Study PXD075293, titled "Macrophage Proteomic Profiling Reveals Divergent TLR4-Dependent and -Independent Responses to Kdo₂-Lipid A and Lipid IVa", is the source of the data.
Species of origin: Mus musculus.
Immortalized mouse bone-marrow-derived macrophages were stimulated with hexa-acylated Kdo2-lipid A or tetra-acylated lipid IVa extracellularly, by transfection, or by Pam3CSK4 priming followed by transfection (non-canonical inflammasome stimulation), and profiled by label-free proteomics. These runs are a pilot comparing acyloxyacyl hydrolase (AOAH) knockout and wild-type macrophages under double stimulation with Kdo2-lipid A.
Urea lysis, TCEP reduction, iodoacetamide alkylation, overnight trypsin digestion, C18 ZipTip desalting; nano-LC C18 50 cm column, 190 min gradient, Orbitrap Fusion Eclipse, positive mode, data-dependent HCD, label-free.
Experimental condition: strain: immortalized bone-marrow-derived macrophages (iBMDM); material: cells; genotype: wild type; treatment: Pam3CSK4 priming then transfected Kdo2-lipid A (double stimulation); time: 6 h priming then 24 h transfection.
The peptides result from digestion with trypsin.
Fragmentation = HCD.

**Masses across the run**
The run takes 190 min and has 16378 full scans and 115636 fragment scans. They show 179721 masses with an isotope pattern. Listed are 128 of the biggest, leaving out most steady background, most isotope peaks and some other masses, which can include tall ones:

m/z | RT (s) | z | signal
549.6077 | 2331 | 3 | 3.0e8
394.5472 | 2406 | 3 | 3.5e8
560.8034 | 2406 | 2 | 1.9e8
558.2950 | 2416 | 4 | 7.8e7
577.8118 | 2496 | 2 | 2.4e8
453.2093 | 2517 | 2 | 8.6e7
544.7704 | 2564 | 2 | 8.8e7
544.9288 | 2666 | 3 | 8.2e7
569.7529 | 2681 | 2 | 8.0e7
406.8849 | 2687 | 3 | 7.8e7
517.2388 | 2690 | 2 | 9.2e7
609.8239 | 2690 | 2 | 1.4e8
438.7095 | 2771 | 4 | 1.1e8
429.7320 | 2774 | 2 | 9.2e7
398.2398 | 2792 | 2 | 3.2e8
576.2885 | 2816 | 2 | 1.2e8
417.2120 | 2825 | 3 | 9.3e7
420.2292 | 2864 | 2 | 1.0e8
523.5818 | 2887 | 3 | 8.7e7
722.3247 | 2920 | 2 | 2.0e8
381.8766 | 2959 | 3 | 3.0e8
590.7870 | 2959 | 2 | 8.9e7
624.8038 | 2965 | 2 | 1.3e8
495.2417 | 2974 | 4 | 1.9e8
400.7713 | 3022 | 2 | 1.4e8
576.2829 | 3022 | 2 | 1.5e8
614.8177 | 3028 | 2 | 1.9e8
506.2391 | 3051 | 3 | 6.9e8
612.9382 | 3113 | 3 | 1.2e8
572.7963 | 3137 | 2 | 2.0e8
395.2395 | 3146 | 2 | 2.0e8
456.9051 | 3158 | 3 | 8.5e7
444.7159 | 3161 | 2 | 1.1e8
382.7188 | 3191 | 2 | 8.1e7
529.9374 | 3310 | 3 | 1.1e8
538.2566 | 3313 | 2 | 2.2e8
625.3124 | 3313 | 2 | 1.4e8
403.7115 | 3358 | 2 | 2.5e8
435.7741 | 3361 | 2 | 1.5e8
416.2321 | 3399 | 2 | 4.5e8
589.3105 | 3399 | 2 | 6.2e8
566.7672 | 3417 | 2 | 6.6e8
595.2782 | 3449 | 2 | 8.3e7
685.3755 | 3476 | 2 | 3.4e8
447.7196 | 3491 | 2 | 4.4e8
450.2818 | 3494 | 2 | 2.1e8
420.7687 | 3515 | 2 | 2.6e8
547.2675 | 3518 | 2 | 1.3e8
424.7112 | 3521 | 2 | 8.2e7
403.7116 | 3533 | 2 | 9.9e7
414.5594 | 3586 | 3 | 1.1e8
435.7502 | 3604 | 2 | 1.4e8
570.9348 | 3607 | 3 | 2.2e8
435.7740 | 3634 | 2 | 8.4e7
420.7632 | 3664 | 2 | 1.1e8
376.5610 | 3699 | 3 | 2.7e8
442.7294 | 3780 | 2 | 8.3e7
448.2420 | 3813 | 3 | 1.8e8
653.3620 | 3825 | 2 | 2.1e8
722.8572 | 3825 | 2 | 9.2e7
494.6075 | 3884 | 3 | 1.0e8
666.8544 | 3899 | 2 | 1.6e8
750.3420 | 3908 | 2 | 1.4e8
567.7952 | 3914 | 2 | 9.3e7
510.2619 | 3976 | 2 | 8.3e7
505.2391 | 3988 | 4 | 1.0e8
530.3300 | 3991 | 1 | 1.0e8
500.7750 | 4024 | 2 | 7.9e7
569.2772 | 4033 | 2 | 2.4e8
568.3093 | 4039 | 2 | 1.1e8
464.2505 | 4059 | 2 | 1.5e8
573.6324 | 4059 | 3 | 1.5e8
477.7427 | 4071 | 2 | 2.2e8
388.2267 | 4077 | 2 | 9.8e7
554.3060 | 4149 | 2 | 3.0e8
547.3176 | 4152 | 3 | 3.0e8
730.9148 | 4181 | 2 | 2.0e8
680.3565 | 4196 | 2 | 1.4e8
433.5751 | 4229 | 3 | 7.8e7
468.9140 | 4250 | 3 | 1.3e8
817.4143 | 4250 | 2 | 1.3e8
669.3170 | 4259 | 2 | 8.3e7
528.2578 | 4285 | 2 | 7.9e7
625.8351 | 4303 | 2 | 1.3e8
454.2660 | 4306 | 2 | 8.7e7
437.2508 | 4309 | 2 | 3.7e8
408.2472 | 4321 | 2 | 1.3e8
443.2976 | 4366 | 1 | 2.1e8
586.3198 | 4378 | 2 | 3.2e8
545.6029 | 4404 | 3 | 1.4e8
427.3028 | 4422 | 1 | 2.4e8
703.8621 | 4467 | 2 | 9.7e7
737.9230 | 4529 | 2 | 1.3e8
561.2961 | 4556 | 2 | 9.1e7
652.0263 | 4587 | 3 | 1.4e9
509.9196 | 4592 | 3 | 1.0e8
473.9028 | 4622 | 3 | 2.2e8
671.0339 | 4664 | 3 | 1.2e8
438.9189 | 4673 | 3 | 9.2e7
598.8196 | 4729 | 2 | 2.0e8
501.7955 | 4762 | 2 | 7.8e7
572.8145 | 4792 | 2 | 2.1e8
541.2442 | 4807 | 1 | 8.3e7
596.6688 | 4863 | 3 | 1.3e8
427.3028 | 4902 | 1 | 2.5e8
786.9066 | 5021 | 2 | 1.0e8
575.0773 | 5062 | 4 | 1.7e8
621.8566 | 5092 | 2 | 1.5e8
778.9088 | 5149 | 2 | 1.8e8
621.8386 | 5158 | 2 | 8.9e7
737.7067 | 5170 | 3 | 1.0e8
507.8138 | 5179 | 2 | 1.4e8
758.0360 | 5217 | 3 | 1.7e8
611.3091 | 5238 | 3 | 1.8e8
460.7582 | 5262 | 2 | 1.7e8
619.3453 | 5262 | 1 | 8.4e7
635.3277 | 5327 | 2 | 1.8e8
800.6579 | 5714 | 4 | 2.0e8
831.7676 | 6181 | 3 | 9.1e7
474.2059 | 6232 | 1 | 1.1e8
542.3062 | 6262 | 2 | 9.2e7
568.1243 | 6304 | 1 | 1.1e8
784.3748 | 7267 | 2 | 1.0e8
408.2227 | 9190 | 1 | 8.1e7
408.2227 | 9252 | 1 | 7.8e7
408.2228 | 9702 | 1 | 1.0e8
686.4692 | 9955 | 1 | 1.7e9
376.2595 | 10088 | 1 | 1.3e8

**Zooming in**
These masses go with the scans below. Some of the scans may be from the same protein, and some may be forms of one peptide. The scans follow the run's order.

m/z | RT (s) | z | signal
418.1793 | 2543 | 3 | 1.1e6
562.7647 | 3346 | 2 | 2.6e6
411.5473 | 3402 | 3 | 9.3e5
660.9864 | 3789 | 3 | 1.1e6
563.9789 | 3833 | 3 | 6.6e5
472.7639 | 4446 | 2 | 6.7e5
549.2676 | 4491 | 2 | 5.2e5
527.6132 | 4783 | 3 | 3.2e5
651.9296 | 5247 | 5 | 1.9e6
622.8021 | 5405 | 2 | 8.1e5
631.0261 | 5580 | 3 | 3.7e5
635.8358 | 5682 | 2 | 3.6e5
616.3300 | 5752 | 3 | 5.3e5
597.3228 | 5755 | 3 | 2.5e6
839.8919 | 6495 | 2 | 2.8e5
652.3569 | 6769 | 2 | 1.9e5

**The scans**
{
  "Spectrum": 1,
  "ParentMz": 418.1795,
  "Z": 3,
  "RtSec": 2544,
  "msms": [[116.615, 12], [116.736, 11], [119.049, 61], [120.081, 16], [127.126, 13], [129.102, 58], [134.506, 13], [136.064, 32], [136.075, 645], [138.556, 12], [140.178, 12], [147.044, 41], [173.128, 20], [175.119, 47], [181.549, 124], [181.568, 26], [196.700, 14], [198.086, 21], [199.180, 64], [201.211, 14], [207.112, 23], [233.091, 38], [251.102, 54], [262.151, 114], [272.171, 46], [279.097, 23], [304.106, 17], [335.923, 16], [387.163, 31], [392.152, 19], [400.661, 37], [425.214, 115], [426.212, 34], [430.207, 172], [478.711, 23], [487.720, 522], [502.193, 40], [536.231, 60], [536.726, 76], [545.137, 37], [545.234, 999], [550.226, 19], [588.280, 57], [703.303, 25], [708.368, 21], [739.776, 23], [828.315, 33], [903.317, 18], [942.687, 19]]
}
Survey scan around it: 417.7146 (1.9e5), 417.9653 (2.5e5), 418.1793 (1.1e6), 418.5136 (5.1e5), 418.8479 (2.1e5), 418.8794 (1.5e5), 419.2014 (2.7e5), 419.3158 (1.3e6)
Top candidate: YDDRDYYSR (0.99)
Ion assignments:
136.075 imm(Y)
175.119 y1
251.102 a2
262.151 y2
279.097 b2
387.163 internal DDR
425.214 y3
430.207 y6²⁺
478.711 y7-H2O²⁺
487.720 y7²⁺
502.193 internal DDRD
536.231 y8-H2O²⁺
545.234 y8²⁺
550.226 b4
588.280 y4
703.303 y5
828.315 b6

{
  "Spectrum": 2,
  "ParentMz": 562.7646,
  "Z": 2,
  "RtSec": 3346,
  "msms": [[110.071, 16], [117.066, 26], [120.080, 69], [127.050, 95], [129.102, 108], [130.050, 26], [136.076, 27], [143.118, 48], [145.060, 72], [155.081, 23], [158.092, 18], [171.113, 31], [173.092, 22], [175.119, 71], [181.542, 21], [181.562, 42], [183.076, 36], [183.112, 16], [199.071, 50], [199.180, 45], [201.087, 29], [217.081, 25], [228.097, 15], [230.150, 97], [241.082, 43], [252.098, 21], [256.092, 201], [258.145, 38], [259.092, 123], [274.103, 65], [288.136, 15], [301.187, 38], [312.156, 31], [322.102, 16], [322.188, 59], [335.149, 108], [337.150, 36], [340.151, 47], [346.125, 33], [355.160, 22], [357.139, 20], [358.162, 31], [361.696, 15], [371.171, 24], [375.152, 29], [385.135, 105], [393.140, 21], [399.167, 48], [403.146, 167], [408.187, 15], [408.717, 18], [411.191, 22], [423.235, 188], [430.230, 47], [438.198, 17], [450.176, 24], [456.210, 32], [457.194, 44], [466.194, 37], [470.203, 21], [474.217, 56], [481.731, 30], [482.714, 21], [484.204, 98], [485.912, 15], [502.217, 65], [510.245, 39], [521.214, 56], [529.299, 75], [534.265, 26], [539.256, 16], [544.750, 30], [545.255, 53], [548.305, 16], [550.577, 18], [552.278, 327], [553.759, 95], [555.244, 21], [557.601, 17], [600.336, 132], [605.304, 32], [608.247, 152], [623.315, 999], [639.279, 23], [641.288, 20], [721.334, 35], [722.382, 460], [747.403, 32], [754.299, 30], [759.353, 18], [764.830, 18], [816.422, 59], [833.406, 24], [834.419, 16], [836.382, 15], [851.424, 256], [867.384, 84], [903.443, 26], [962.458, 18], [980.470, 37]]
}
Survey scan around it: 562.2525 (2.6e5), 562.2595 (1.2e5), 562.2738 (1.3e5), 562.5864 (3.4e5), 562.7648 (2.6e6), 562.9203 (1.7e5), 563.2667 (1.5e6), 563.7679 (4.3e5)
Top candidate: GSEEVAETFR (0.99)
Ion assignments:
117.066 a2
120.080 imm(F)
127.050 b2-H2O
143.118 internal VA-CO
145.060 b2
158.092 y1-NH3
171.113 internal VA
173.092 internal AE-CO
175.119 y1
183.076 internal AE-H2O
199.071 internal SE-H2O
201.087 internal AE
217.081 internal SE
241.082 internal EE-H2O
256.092 b3-H2O
259.092 internal EE
274.103 b3
322.188 y2
340.151 internal EEV-H2O
346.125 internal SEE
358.162 internal EEV
361.696 y6²⁺
375.152 a4
385.135 b4-H2O
403.146 b4
423.235 y3
474.217 a5
481.731 y8-H2O²⁺
484.204 b5-H2O
502.217 b5
534.265 y4-H2O
552.278 y4
553.759 parent-H2O²⁺
555.244 b6-H2O
605.304 y5-H2O
623.315 y5
722.382 y6
833.406 y7-H2O
851.424 y7
962.458 y8-H2O
980.470 y8

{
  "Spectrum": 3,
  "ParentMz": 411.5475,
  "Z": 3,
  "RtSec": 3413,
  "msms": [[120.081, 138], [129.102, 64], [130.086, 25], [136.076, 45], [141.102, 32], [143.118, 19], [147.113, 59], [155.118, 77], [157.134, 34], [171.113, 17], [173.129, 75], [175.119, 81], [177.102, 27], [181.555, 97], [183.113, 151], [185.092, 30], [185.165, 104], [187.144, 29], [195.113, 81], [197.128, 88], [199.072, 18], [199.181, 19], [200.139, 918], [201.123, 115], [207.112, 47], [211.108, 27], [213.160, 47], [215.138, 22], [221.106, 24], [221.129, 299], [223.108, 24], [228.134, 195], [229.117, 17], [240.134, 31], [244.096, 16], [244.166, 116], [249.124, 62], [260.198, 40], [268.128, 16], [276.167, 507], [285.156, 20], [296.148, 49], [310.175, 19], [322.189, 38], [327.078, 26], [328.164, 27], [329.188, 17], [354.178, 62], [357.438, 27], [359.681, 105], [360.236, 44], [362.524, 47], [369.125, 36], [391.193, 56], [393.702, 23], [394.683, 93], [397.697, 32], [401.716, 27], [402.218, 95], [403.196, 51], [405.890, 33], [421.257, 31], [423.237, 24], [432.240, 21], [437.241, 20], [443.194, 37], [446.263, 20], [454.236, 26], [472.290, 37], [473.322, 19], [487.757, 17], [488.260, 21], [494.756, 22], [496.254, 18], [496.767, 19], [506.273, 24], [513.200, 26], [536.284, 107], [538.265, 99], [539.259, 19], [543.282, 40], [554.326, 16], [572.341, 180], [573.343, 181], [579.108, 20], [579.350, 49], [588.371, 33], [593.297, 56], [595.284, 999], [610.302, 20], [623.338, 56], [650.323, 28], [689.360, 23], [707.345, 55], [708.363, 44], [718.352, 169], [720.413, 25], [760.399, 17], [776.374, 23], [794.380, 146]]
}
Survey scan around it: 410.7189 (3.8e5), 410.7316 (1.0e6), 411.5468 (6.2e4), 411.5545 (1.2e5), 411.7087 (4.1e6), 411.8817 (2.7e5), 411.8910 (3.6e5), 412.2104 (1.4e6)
Top candidate: FPDLAAEKEGR (0.75) or anything else (0.25)
Ion assignments:
120.081 imm(F)
175.119 y1
362.524 y10³⁺
437.241 y8²⁺
494.756 y9²⁺
543.282 y10²⁺
689.360 y6
760.399 y7

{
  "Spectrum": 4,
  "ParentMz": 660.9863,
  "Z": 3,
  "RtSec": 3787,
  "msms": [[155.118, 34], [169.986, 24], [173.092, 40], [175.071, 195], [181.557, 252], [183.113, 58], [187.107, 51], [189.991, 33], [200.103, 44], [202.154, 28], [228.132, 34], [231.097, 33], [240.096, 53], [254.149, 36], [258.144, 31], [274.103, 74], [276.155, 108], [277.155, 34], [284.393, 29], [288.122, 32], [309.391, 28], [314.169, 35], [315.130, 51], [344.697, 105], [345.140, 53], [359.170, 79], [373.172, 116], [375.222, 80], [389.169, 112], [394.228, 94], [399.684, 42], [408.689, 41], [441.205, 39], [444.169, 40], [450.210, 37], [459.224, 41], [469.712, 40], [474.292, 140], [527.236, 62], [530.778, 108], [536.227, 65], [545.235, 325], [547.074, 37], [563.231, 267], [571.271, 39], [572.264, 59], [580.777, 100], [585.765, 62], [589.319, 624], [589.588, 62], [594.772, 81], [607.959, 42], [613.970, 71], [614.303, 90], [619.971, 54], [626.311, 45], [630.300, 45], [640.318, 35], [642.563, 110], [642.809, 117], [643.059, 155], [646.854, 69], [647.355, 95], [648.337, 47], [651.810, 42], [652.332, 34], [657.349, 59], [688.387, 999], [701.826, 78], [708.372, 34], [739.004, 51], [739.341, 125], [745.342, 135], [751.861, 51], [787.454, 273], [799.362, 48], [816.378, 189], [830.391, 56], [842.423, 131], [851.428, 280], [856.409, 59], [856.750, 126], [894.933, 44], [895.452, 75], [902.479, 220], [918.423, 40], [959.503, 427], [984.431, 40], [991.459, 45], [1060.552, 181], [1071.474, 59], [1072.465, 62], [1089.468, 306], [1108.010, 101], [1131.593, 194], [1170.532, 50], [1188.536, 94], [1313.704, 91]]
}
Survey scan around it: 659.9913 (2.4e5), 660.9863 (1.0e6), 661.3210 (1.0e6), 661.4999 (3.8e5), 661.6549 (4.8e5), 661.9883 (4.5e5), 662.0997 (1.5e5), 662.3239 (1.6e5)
Top candidate: no reliable match

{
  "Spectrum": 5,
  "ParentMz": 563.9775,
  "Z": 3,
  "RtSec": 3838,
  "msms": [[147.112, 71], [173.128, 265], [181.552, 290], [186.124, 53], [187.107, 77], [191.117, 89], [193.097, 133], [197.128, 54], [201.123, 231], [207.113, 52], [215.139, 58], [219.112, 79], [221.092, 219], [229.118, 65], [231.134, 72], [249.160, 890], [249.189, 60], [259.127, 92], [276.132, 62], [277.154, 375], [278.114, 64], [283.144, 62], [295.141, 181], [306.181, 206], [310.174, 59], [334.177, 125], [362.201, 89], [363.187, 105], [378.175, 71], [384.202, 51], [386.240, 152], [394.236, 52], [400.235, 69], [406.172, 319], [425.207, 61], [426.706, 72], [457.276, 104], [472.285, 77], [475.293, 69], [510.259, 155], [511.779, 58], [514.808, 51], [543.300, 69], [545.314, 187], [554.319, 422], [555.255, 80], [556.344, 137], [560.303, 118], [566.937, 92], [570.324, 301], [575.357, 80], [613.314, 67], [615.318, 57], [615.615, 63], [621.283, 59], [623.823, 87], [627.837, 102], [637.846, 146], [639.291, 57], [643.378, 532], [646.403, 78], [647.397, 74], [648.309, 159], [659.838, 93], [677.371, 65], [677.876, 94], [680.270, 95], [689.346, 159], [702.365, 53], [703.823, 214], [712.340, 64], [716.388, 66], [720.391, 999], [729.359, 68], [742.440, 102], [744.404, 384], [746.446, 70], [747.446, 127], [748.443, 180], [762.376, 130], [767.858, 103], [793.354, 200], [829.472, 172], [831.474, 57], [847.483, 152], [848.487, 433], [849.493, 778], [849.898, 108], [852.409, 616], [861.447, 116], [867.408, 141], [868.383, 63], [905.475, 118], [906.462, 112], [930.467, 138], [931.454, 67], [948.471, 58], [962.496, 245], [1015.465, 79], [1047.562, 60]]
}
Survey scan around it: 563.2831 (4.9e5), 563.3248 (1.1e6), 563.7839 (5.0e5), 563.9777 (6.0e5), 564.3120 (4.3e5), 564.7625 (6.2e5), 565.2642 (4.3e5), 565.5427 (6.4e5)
Top candidate: KTEQFQVSVSVAPAAK (0.90)
Ion assignments:
147.112 y1
201.123 y2-NH3
386.240 y4
457.276 y5
556.344 y6
643.378 y7
742.440 y8
762.376 b6
829.472 y9
861.447 b7
930.467 b8-H2O
931.454 b8-NH3
948.471 b8
1047.562 b9

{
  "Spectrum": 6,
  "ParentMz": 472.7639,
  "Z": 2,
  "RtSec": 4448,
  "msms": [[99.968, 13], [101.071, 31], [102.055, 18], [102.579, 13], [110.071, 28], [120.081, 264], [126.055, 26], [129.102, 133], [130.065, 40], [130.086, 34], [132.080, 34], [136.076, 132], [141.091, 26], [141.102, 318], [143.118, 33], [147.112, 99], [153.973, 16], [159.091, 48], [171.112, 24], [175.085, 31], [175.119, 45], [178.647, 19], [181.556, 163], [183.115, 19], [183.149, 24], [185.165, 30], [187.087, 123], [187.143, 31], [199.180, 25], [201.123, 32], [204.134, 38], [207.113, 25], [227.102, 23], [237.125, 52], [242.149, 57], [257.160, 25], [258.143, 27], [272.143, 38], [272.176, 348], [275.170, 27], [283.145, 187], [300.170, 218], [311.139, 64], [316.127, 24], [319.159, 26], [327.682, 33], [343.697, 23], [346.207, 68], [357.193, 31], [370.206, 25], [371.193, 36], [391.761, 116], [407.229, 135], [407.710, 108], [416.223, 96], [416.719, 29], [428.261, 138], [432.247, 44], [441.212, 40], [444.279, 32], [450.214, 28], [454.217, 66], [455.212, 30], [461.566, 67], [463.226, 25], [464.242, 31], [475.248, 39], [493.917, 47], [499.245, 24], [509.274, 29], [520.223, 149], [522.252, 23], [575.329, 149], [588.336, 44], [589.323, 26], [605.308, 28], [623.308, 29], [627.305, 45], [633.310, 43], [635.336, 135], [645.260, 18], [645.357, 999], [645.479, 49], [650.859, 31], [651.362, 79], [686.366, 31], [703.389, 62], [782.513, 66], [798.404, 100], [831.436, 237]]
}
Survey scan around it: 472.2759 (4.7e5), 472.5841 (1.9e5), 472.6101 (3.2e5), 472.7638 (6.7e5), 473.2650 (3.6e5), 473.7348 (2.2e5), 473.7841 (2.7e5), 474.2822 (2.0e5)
Top candidate: LWGLEAQK (0.99)
Ion assignments:
101.071 imm(Q)
102.055 imm(E)
129.102 y1-H2O
130.086 y1-NH3
147.112 y1
159.091 imm(W)
257.160 y2-H2O
258.143 y2-NH3
272.176 a2
275.170 y2
300.170 b2
346.207 y3
357.193 b3
371.193 internal GLEA
407.710 y7-NH3²⁺
416.223 y7²⁺
464.242 parent-NH3²⁺
475.248 y4
588.336 y5
645.357 y6
798.404 b7
831.436 y7

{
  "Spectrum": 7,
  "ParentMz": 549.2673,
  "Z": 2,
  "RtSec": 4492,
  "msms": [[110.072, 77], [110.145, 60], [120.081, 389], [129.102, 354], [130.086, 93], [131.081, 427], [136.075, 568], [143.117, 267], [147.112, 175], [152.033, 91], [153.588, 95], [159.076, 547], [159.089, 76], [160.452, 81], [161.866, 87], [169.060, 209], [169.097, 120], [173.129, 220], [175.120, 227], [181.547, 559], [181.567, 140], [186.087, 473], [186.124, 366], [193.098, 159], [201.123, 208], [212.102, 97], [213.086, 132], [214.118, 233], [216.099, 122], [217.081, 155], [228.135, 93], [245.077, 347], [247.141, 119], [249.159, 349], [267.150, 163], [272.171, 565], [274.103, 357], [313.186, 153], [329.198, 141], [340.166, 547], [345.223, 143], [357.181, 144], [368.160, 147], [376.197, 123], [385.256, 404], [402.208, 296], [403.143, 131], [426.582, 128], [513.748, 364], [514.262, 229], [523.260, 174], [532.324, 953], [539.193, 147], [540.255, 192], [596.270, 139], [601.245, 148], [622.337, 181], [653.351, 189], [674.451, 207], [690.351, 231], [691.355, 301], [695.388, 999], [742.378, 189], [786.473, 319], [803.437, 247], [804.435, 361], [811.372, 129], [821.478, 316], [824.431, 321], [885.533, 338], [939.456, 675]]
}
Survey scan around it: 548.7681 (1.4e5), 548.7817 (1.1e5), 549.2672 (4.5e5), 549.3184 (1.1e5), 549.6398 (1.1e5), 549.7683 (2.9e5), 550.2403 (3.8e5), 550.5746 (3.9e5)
Top candidate: SADEYFIPR (0.99)
Ion assignments:
120.081 imm(F)
131.081 a2
136.075 imm(Y)
159.076 b2
175.120 y1
272.171 y2
274.103 b3
385.256 y3
403.143 b4
532.324 y4
540.255 parent-H2O²⁺
695.388 y5
824.431 y6
939.456 y7

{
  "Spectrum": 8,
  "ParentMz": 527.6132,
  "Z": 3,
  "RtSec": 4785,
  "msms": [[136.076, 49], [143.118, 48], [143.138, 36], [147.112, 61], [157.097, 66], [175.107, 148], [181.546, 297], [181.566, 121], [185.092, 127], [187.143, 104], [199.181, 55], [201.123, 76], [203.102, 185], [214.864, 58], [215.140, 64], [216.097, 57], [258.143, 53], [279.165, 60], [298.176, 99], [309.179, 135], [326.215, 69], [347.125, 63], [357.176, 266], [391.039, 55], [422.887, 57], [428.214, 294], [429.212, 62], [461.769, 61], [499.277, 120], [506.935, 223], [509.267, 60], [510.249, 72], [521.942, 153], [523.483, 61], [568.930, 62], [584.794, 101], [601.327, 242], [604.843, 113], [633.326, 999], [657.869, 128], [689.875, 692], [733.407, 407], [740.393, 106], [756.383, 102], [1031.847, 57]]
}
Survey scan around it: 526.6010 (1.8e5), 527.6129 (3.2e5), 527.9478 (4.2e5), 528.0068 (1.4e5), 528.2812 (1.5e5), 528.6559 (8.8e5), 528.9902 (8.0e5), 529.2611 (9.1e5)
Top candidate: TTLPM[Oxidation]FDKEELLK (0.99)
Ion assignments:
147.112 y1
175.107 a2
185.092 b2-H2O
187.143 y3²⁺
203.102 b2
215.140 internal TL
258.143 internal KE
298.176 b3-H2O
521.942 parent-NH3³⁺
584.794 y9²⁺
601.327 y10-CH4SO²⁺
633.326 y10²⁺
657.869 y11-CH4SO²⁺
689.875 y11²⁺
740.393 y12²⁺

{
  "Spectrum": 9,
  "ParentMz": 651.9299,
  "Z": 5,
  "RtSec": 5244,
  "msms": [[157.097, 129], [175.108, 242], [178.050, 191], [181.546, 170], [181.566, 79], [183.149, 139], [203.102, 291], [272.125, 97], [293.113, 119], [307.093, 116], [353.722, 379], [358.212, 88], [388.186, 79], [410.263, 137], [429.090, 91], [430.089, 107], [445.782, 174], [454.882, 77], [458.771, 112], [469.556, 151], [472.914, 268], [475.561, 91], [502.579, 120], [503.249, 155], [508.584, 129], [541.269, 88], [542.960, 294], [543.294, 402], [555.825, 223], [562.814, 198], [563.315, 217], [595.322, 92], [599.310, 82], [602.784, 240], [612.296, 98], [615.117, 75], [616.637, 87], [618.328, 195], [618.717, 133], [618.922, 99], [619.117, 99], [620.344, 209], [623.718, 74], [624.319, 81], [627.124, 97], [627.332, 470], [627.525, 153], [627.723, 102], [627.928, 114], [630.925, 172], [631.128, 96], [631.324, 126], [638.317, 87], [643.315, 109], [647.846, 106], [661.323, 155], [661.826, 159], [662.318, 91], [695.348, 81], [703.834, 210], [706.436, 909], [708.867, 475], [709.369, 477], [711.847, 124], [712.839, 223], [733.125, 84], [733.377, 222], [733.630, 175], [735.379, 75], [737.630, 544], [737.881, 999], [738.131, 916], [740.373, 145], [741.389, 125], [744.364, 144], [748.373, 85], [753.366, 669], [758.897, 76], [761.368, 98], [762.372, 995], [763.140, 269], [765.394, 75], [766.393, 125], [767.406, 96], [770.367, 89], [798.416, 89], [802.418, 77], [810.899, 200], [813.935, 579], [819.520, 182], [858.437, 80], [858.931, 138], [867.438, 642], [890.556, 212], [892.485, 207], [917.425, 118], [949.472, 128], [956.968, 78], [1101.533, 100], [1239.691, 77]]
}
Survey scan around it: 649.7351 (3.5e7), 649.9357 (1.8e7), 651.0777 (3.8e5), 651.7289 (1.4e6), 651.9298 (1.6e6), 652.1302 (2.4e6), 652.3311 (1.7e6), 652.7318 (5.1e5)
Top candidate: no peptide assigned

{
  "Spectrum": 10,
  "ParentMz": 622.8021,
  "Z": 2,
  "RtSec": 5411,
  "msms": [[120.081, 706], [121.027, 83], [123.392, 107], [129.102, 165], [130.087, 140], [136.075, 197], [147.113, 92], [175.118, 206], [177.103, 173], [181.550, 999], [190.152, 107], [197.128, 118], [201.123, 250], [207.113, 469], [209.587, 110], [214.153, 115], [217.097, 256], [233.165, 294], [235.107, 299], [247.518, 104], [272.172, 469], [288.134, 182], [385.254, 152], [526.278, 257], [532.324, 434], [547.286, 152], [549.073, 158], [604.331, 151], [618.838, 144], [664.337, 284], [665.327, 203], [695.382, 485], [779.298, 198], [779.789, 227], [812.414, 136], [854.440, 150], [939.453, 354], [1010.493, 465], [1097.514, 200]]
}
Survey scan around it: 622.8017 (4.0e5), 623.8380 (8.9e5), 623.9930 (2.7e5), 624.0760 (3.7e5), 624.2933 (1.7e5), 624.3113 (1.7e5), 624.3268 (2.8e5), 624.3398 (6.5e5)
Compared with scan 7, the neutral mass is about 147.07 Da heavier. Recurring here: that scan's y1, y2, y3, y4, y5 and y7.
Top candidate: FSADEYFIPR (0.99)
Ion assignments:
120.081 imm(F)
136.075 imm(Y)
175.118 y1
207.113 a2
217.097 b2-H2O
235.107 b2
272.172 y2
288.134 b3-H2O
385.254 y3
532.324 y4
695.382 y5
939.453 y7
1010.493 y8
1097.514 y9

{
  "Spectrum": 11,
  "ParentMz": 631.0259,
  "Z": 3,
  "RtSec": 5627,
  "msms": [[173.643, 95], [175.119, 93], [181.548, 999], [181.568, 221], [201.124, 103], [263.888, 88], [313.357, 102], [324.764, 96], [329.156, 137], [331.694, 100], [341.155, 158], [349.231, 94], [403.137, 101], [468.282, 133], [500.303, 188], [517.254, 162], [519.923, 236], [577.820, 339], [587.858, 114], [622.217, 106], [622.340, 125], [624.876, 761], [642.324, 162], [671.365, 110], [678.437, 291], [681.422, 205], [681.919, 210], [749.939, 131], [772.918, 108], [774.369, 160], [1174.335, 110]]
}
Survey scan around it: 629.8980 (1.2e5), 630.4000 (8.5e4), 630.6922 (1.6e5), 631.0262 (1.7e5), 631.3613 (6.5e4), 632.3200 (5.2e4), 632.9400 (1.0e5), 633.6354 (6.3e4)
Top candidate: unidentified

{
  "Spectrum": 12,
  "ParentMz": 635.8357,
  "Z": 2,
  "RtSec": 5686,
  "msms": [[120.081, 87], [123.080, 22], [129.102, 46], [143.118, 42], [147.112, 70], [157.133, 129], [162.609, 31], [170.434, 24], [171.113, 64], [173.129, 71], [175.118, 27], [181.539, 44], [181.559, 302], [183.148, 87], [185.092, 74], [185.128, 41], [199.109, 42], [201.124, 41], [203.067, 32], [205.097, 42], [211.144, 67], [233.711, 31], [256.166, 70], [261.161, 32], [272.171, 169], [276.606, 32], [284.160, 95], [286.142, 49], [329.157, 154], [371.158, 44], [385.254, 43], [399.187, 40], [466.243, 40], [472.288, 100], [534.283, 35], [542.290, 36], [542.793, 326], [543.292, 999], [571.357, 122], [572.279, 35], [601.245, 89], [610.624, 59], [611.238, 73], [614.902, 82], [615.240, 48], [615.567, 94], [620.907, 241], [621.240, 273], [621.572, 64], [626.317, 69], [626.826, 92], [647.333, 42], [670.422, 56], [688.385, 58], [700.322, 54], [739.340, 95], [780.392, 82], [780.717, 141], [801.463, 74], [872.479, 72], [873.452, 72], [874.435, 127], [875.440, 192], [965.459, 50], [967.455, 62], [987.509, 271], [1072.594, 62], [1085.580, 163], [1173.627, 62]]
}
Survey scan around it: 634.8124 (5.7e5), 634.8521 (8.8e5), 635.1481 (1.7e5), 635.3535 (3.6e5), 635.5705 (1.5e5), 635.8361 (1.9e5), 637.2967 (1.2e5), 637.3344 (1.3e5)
Top candidate: [Acetyl]-AAVDSDVVSLPR (0.99)
Ion assignments:
175.118 y1
185.092 b2
256.166 a3
272.171 y2
284.160 b3
286.142 internal AVD
385.254 y3
399.187 b4
472.288 y4
571.357 y5
601.245 b6
626.826 parent-H2O²⁺
670.422 y6
872.479 y8
987.509 y9

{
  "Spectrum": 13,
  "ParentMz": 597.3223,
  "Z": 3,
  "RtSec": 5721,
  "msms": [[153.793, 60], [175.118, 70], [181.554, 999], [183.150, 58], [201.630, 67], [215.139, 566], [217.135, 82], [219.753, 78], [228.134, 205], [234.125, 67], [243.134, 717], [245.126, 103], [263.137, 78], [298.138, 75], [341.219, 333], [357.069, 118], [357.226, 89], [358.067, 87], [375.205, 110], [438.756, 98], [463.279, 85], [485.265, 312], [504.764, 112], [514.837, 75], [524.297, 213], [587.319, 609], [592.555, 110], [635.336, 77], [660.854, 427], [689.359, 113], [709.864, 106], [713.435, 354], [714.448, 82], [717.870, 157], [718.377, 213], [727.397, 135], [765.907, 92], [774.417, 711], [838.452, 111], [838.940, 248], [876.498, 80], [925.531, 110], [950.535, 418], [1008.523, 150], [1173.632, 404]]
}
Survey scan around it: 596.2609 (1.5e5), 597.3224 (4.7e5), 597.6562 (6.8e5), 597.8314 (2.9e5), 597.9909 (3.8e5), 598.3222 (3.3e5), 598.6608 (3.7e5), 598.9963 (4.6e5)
Top candidate: IEINFPAEYPFKPPK (0.99)
Ion assignments:
215.139 a2
217.135 internal FP-CO
228.134 internal IN
243.134 b2
245.126 internal FP
298.138 internal PAE
341.219 y3
357.226 y6²⁺
375.205 internal INF
438.756 y7²⁺
587.319 y10²⁺
660.854 y11²⁺
713.435 y6
717.870 y12²⁺
718.377 y12²⁺ iso1
765.907 y13-NH3²⁺
774.417 y13²⁺
838.940 y14²⁺
876.498 y7
1173.632 y10

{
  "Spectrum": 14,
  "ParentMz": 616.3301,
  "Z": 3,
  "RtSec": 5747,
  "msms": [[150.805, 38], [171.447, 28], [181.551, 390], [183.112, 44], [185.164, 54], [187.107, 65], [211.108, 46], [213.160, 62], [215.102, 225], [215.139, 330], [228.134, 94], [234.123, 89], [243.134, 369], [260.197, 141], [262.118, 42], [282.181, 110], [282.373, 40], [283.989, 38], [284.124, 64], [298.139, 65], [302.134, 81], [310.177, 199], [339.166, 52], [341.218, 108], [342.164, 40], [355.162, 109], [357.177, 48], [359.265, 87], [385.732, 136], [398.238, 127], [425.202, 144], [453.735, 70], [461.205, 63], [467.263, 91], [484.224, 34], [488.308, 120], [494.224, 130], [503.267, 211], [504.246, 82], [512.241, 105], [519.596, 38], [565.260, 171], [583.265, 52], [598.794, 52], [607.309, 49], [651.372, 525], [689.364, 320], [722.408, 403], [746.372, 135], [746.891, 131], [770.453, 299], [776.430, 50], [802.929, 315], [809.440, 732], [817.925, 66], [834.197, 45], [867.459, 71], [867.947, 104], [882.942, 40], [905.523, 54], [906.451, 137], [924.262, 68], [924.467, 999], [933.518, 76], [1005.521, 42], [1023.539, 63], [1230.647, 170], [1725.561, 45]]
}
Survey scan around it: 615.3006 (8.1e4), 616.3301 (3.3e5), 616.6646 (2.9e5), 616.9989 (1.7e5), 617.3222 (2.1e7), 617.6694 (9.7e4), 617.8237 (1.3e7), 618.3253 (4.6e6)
Compared with scan 13, this peptide measures about 57.02 Da heavier. Shared peaks include that scan's b2. Moved by the same mass, divided by the ion's charge: that scan's y3 to 398.238, y6 to 770.453, y6²⁺ to 385.732, y7 to 933.518, y7²⁺ to 467.263.
Top candidate: IEINFPAEYPFKPPK[Carbamidomethyl] (0.60) or IEINFPAEYPFK[Carbamidomethyl]PPK (0.15) or anything else (0.25)
Ion assignments under the best match:
187.107 y1-NH3
215.139 a2
243.134 b2
298.139 internal PAE
339.166 internal EIN-H2O
357.177 internal EIN
385.732 y6²⁺
398.238 y3
461.205 internal PAEY
467.263 y7²⁺
504.246 internal EINF
607.309 y10-NH3²⁺
689.364 y11²⁺
746.372 y12²⁺
770.453 y6
802.929 y13²⁺
867.459 y14²⁺
933.518 y7
1230.647 y10

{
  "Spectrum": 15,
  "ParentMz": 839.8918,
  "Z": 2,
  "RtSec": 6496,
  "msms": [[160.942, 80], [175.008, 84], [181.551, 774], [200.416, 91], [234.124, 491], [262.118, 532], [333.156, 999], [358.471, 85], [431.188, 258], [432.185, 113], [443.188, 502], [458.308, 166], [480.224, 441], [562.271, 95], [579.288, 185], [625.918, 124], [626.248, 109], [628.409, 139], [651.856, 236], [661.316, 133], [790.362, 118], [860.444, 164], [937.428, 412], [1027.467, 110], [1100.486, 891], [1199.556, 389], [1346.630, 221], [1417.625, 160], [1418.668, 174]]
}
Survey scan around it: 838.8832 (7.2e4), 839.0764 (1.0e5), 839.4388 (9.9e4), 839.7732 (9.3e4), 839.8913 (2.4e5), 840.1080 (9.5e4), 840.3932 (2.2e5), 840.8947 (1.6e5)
Top candidate: [Carbamidomethyl]-GFAFVYFENVDDAK (0.70) or anything else (0.30)
Ion assignments:
234.124 a2
262.118 b2
333.156 b3
480.224 b4
579.288 b5
661.316 y6
790.362 y7
937.428 y8
1100.486 y9
1199.556 y10

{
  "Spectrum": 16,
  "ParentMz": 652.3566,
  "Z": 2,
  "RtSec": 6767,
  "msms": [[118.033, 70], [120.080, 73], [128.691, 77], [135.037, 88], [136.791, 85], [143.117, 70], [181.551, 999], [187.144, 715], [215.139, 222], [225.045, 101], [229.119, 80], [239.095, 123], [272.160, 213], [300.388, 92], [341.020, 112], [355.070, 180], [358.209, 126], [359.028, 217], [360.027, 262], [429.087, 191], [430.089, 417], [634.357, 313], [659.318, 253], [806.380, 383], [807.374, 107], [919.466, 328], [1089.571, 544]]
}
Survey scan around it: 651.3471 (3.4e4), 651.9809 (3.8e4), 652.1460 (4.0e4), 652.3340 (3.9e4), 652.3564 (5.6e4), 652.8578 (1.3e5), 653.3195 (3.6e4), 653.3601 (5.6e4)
Top candidate: TIGLLFWDGPGK (0.99)
Ion assignments:
120.080 imm(F)
187.144 a2
215.139 b2
272.160 b3
358.209 y4
659.318 y6
806.380 y7
919.466 y8
1089.571 y10

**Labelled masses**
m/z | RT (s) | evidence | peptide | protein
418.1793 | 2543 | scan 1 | YDDRDYYSR | Tra2b
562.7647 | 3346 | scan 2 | GSEEVAETFR | Bcat1
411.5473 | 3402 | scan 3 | FPDLAAEKEGR (uncertain) | Ccdc25, if the peptide is right
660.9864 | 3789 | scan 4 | unknown | -
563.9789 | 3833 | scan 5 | KTEQFQVSVSVAPAAK | ITIH4 of Bos taurus, a contaminant
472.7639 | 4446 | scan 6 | LWGLEAQK | Sae1
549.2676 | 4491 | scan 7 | SADEYFIPR | Zbtb8os
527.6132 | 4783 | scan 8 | TTLPM[Oxidation]FDKEELLK | Bcat1
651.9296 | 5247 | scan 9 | unknown | -
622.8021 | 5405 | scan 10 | FSADEYFIPR | Zbtb8os
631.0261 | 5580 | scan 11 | unknown | -
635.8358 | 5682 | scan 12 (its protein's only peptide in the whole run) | [Acetyl]-AAVDSDVVSLPR | Tut1 (rests on one peptide)
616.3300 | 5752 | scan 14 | IEINFPAEYPFKPPK[Carbamidomethyl] (uncertain) | Ube2l3, if the peptide is right
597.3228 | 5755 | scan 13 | IEINFPAEYPFKPPK | Ube2l3
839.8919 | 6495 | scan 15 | [Carbamidomethyl]-GFAFVYFENVDDAK (uncertain) | Tra2b, if the peptide is right
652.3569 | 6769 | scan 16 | TIGLLFWDGPGK | ITIH4 of Bos taurus, a contaminant

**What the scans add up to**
- Scans 2 and 8: 2 peptides of Branched-chain-amino-acid aminotransferase, cytosolic (Bcat1, P24288). These scans cover residues 17-26 and 127-139 of its 386 residues.
- Scans 5 and 16: 2 peptides of Inter-alpha-trypsin inhibitor heavy chain H4 (ITIH4, Q3T052, Bos taurus), a common contaminant. These scans cover residues 125-140 and 830-841 of its 916 residues.
- Scans 7 and 10: 2 peptides of Protein archease (Zbtb8os, Q505B7). These scans cover residues 100-109 of its 168 residues.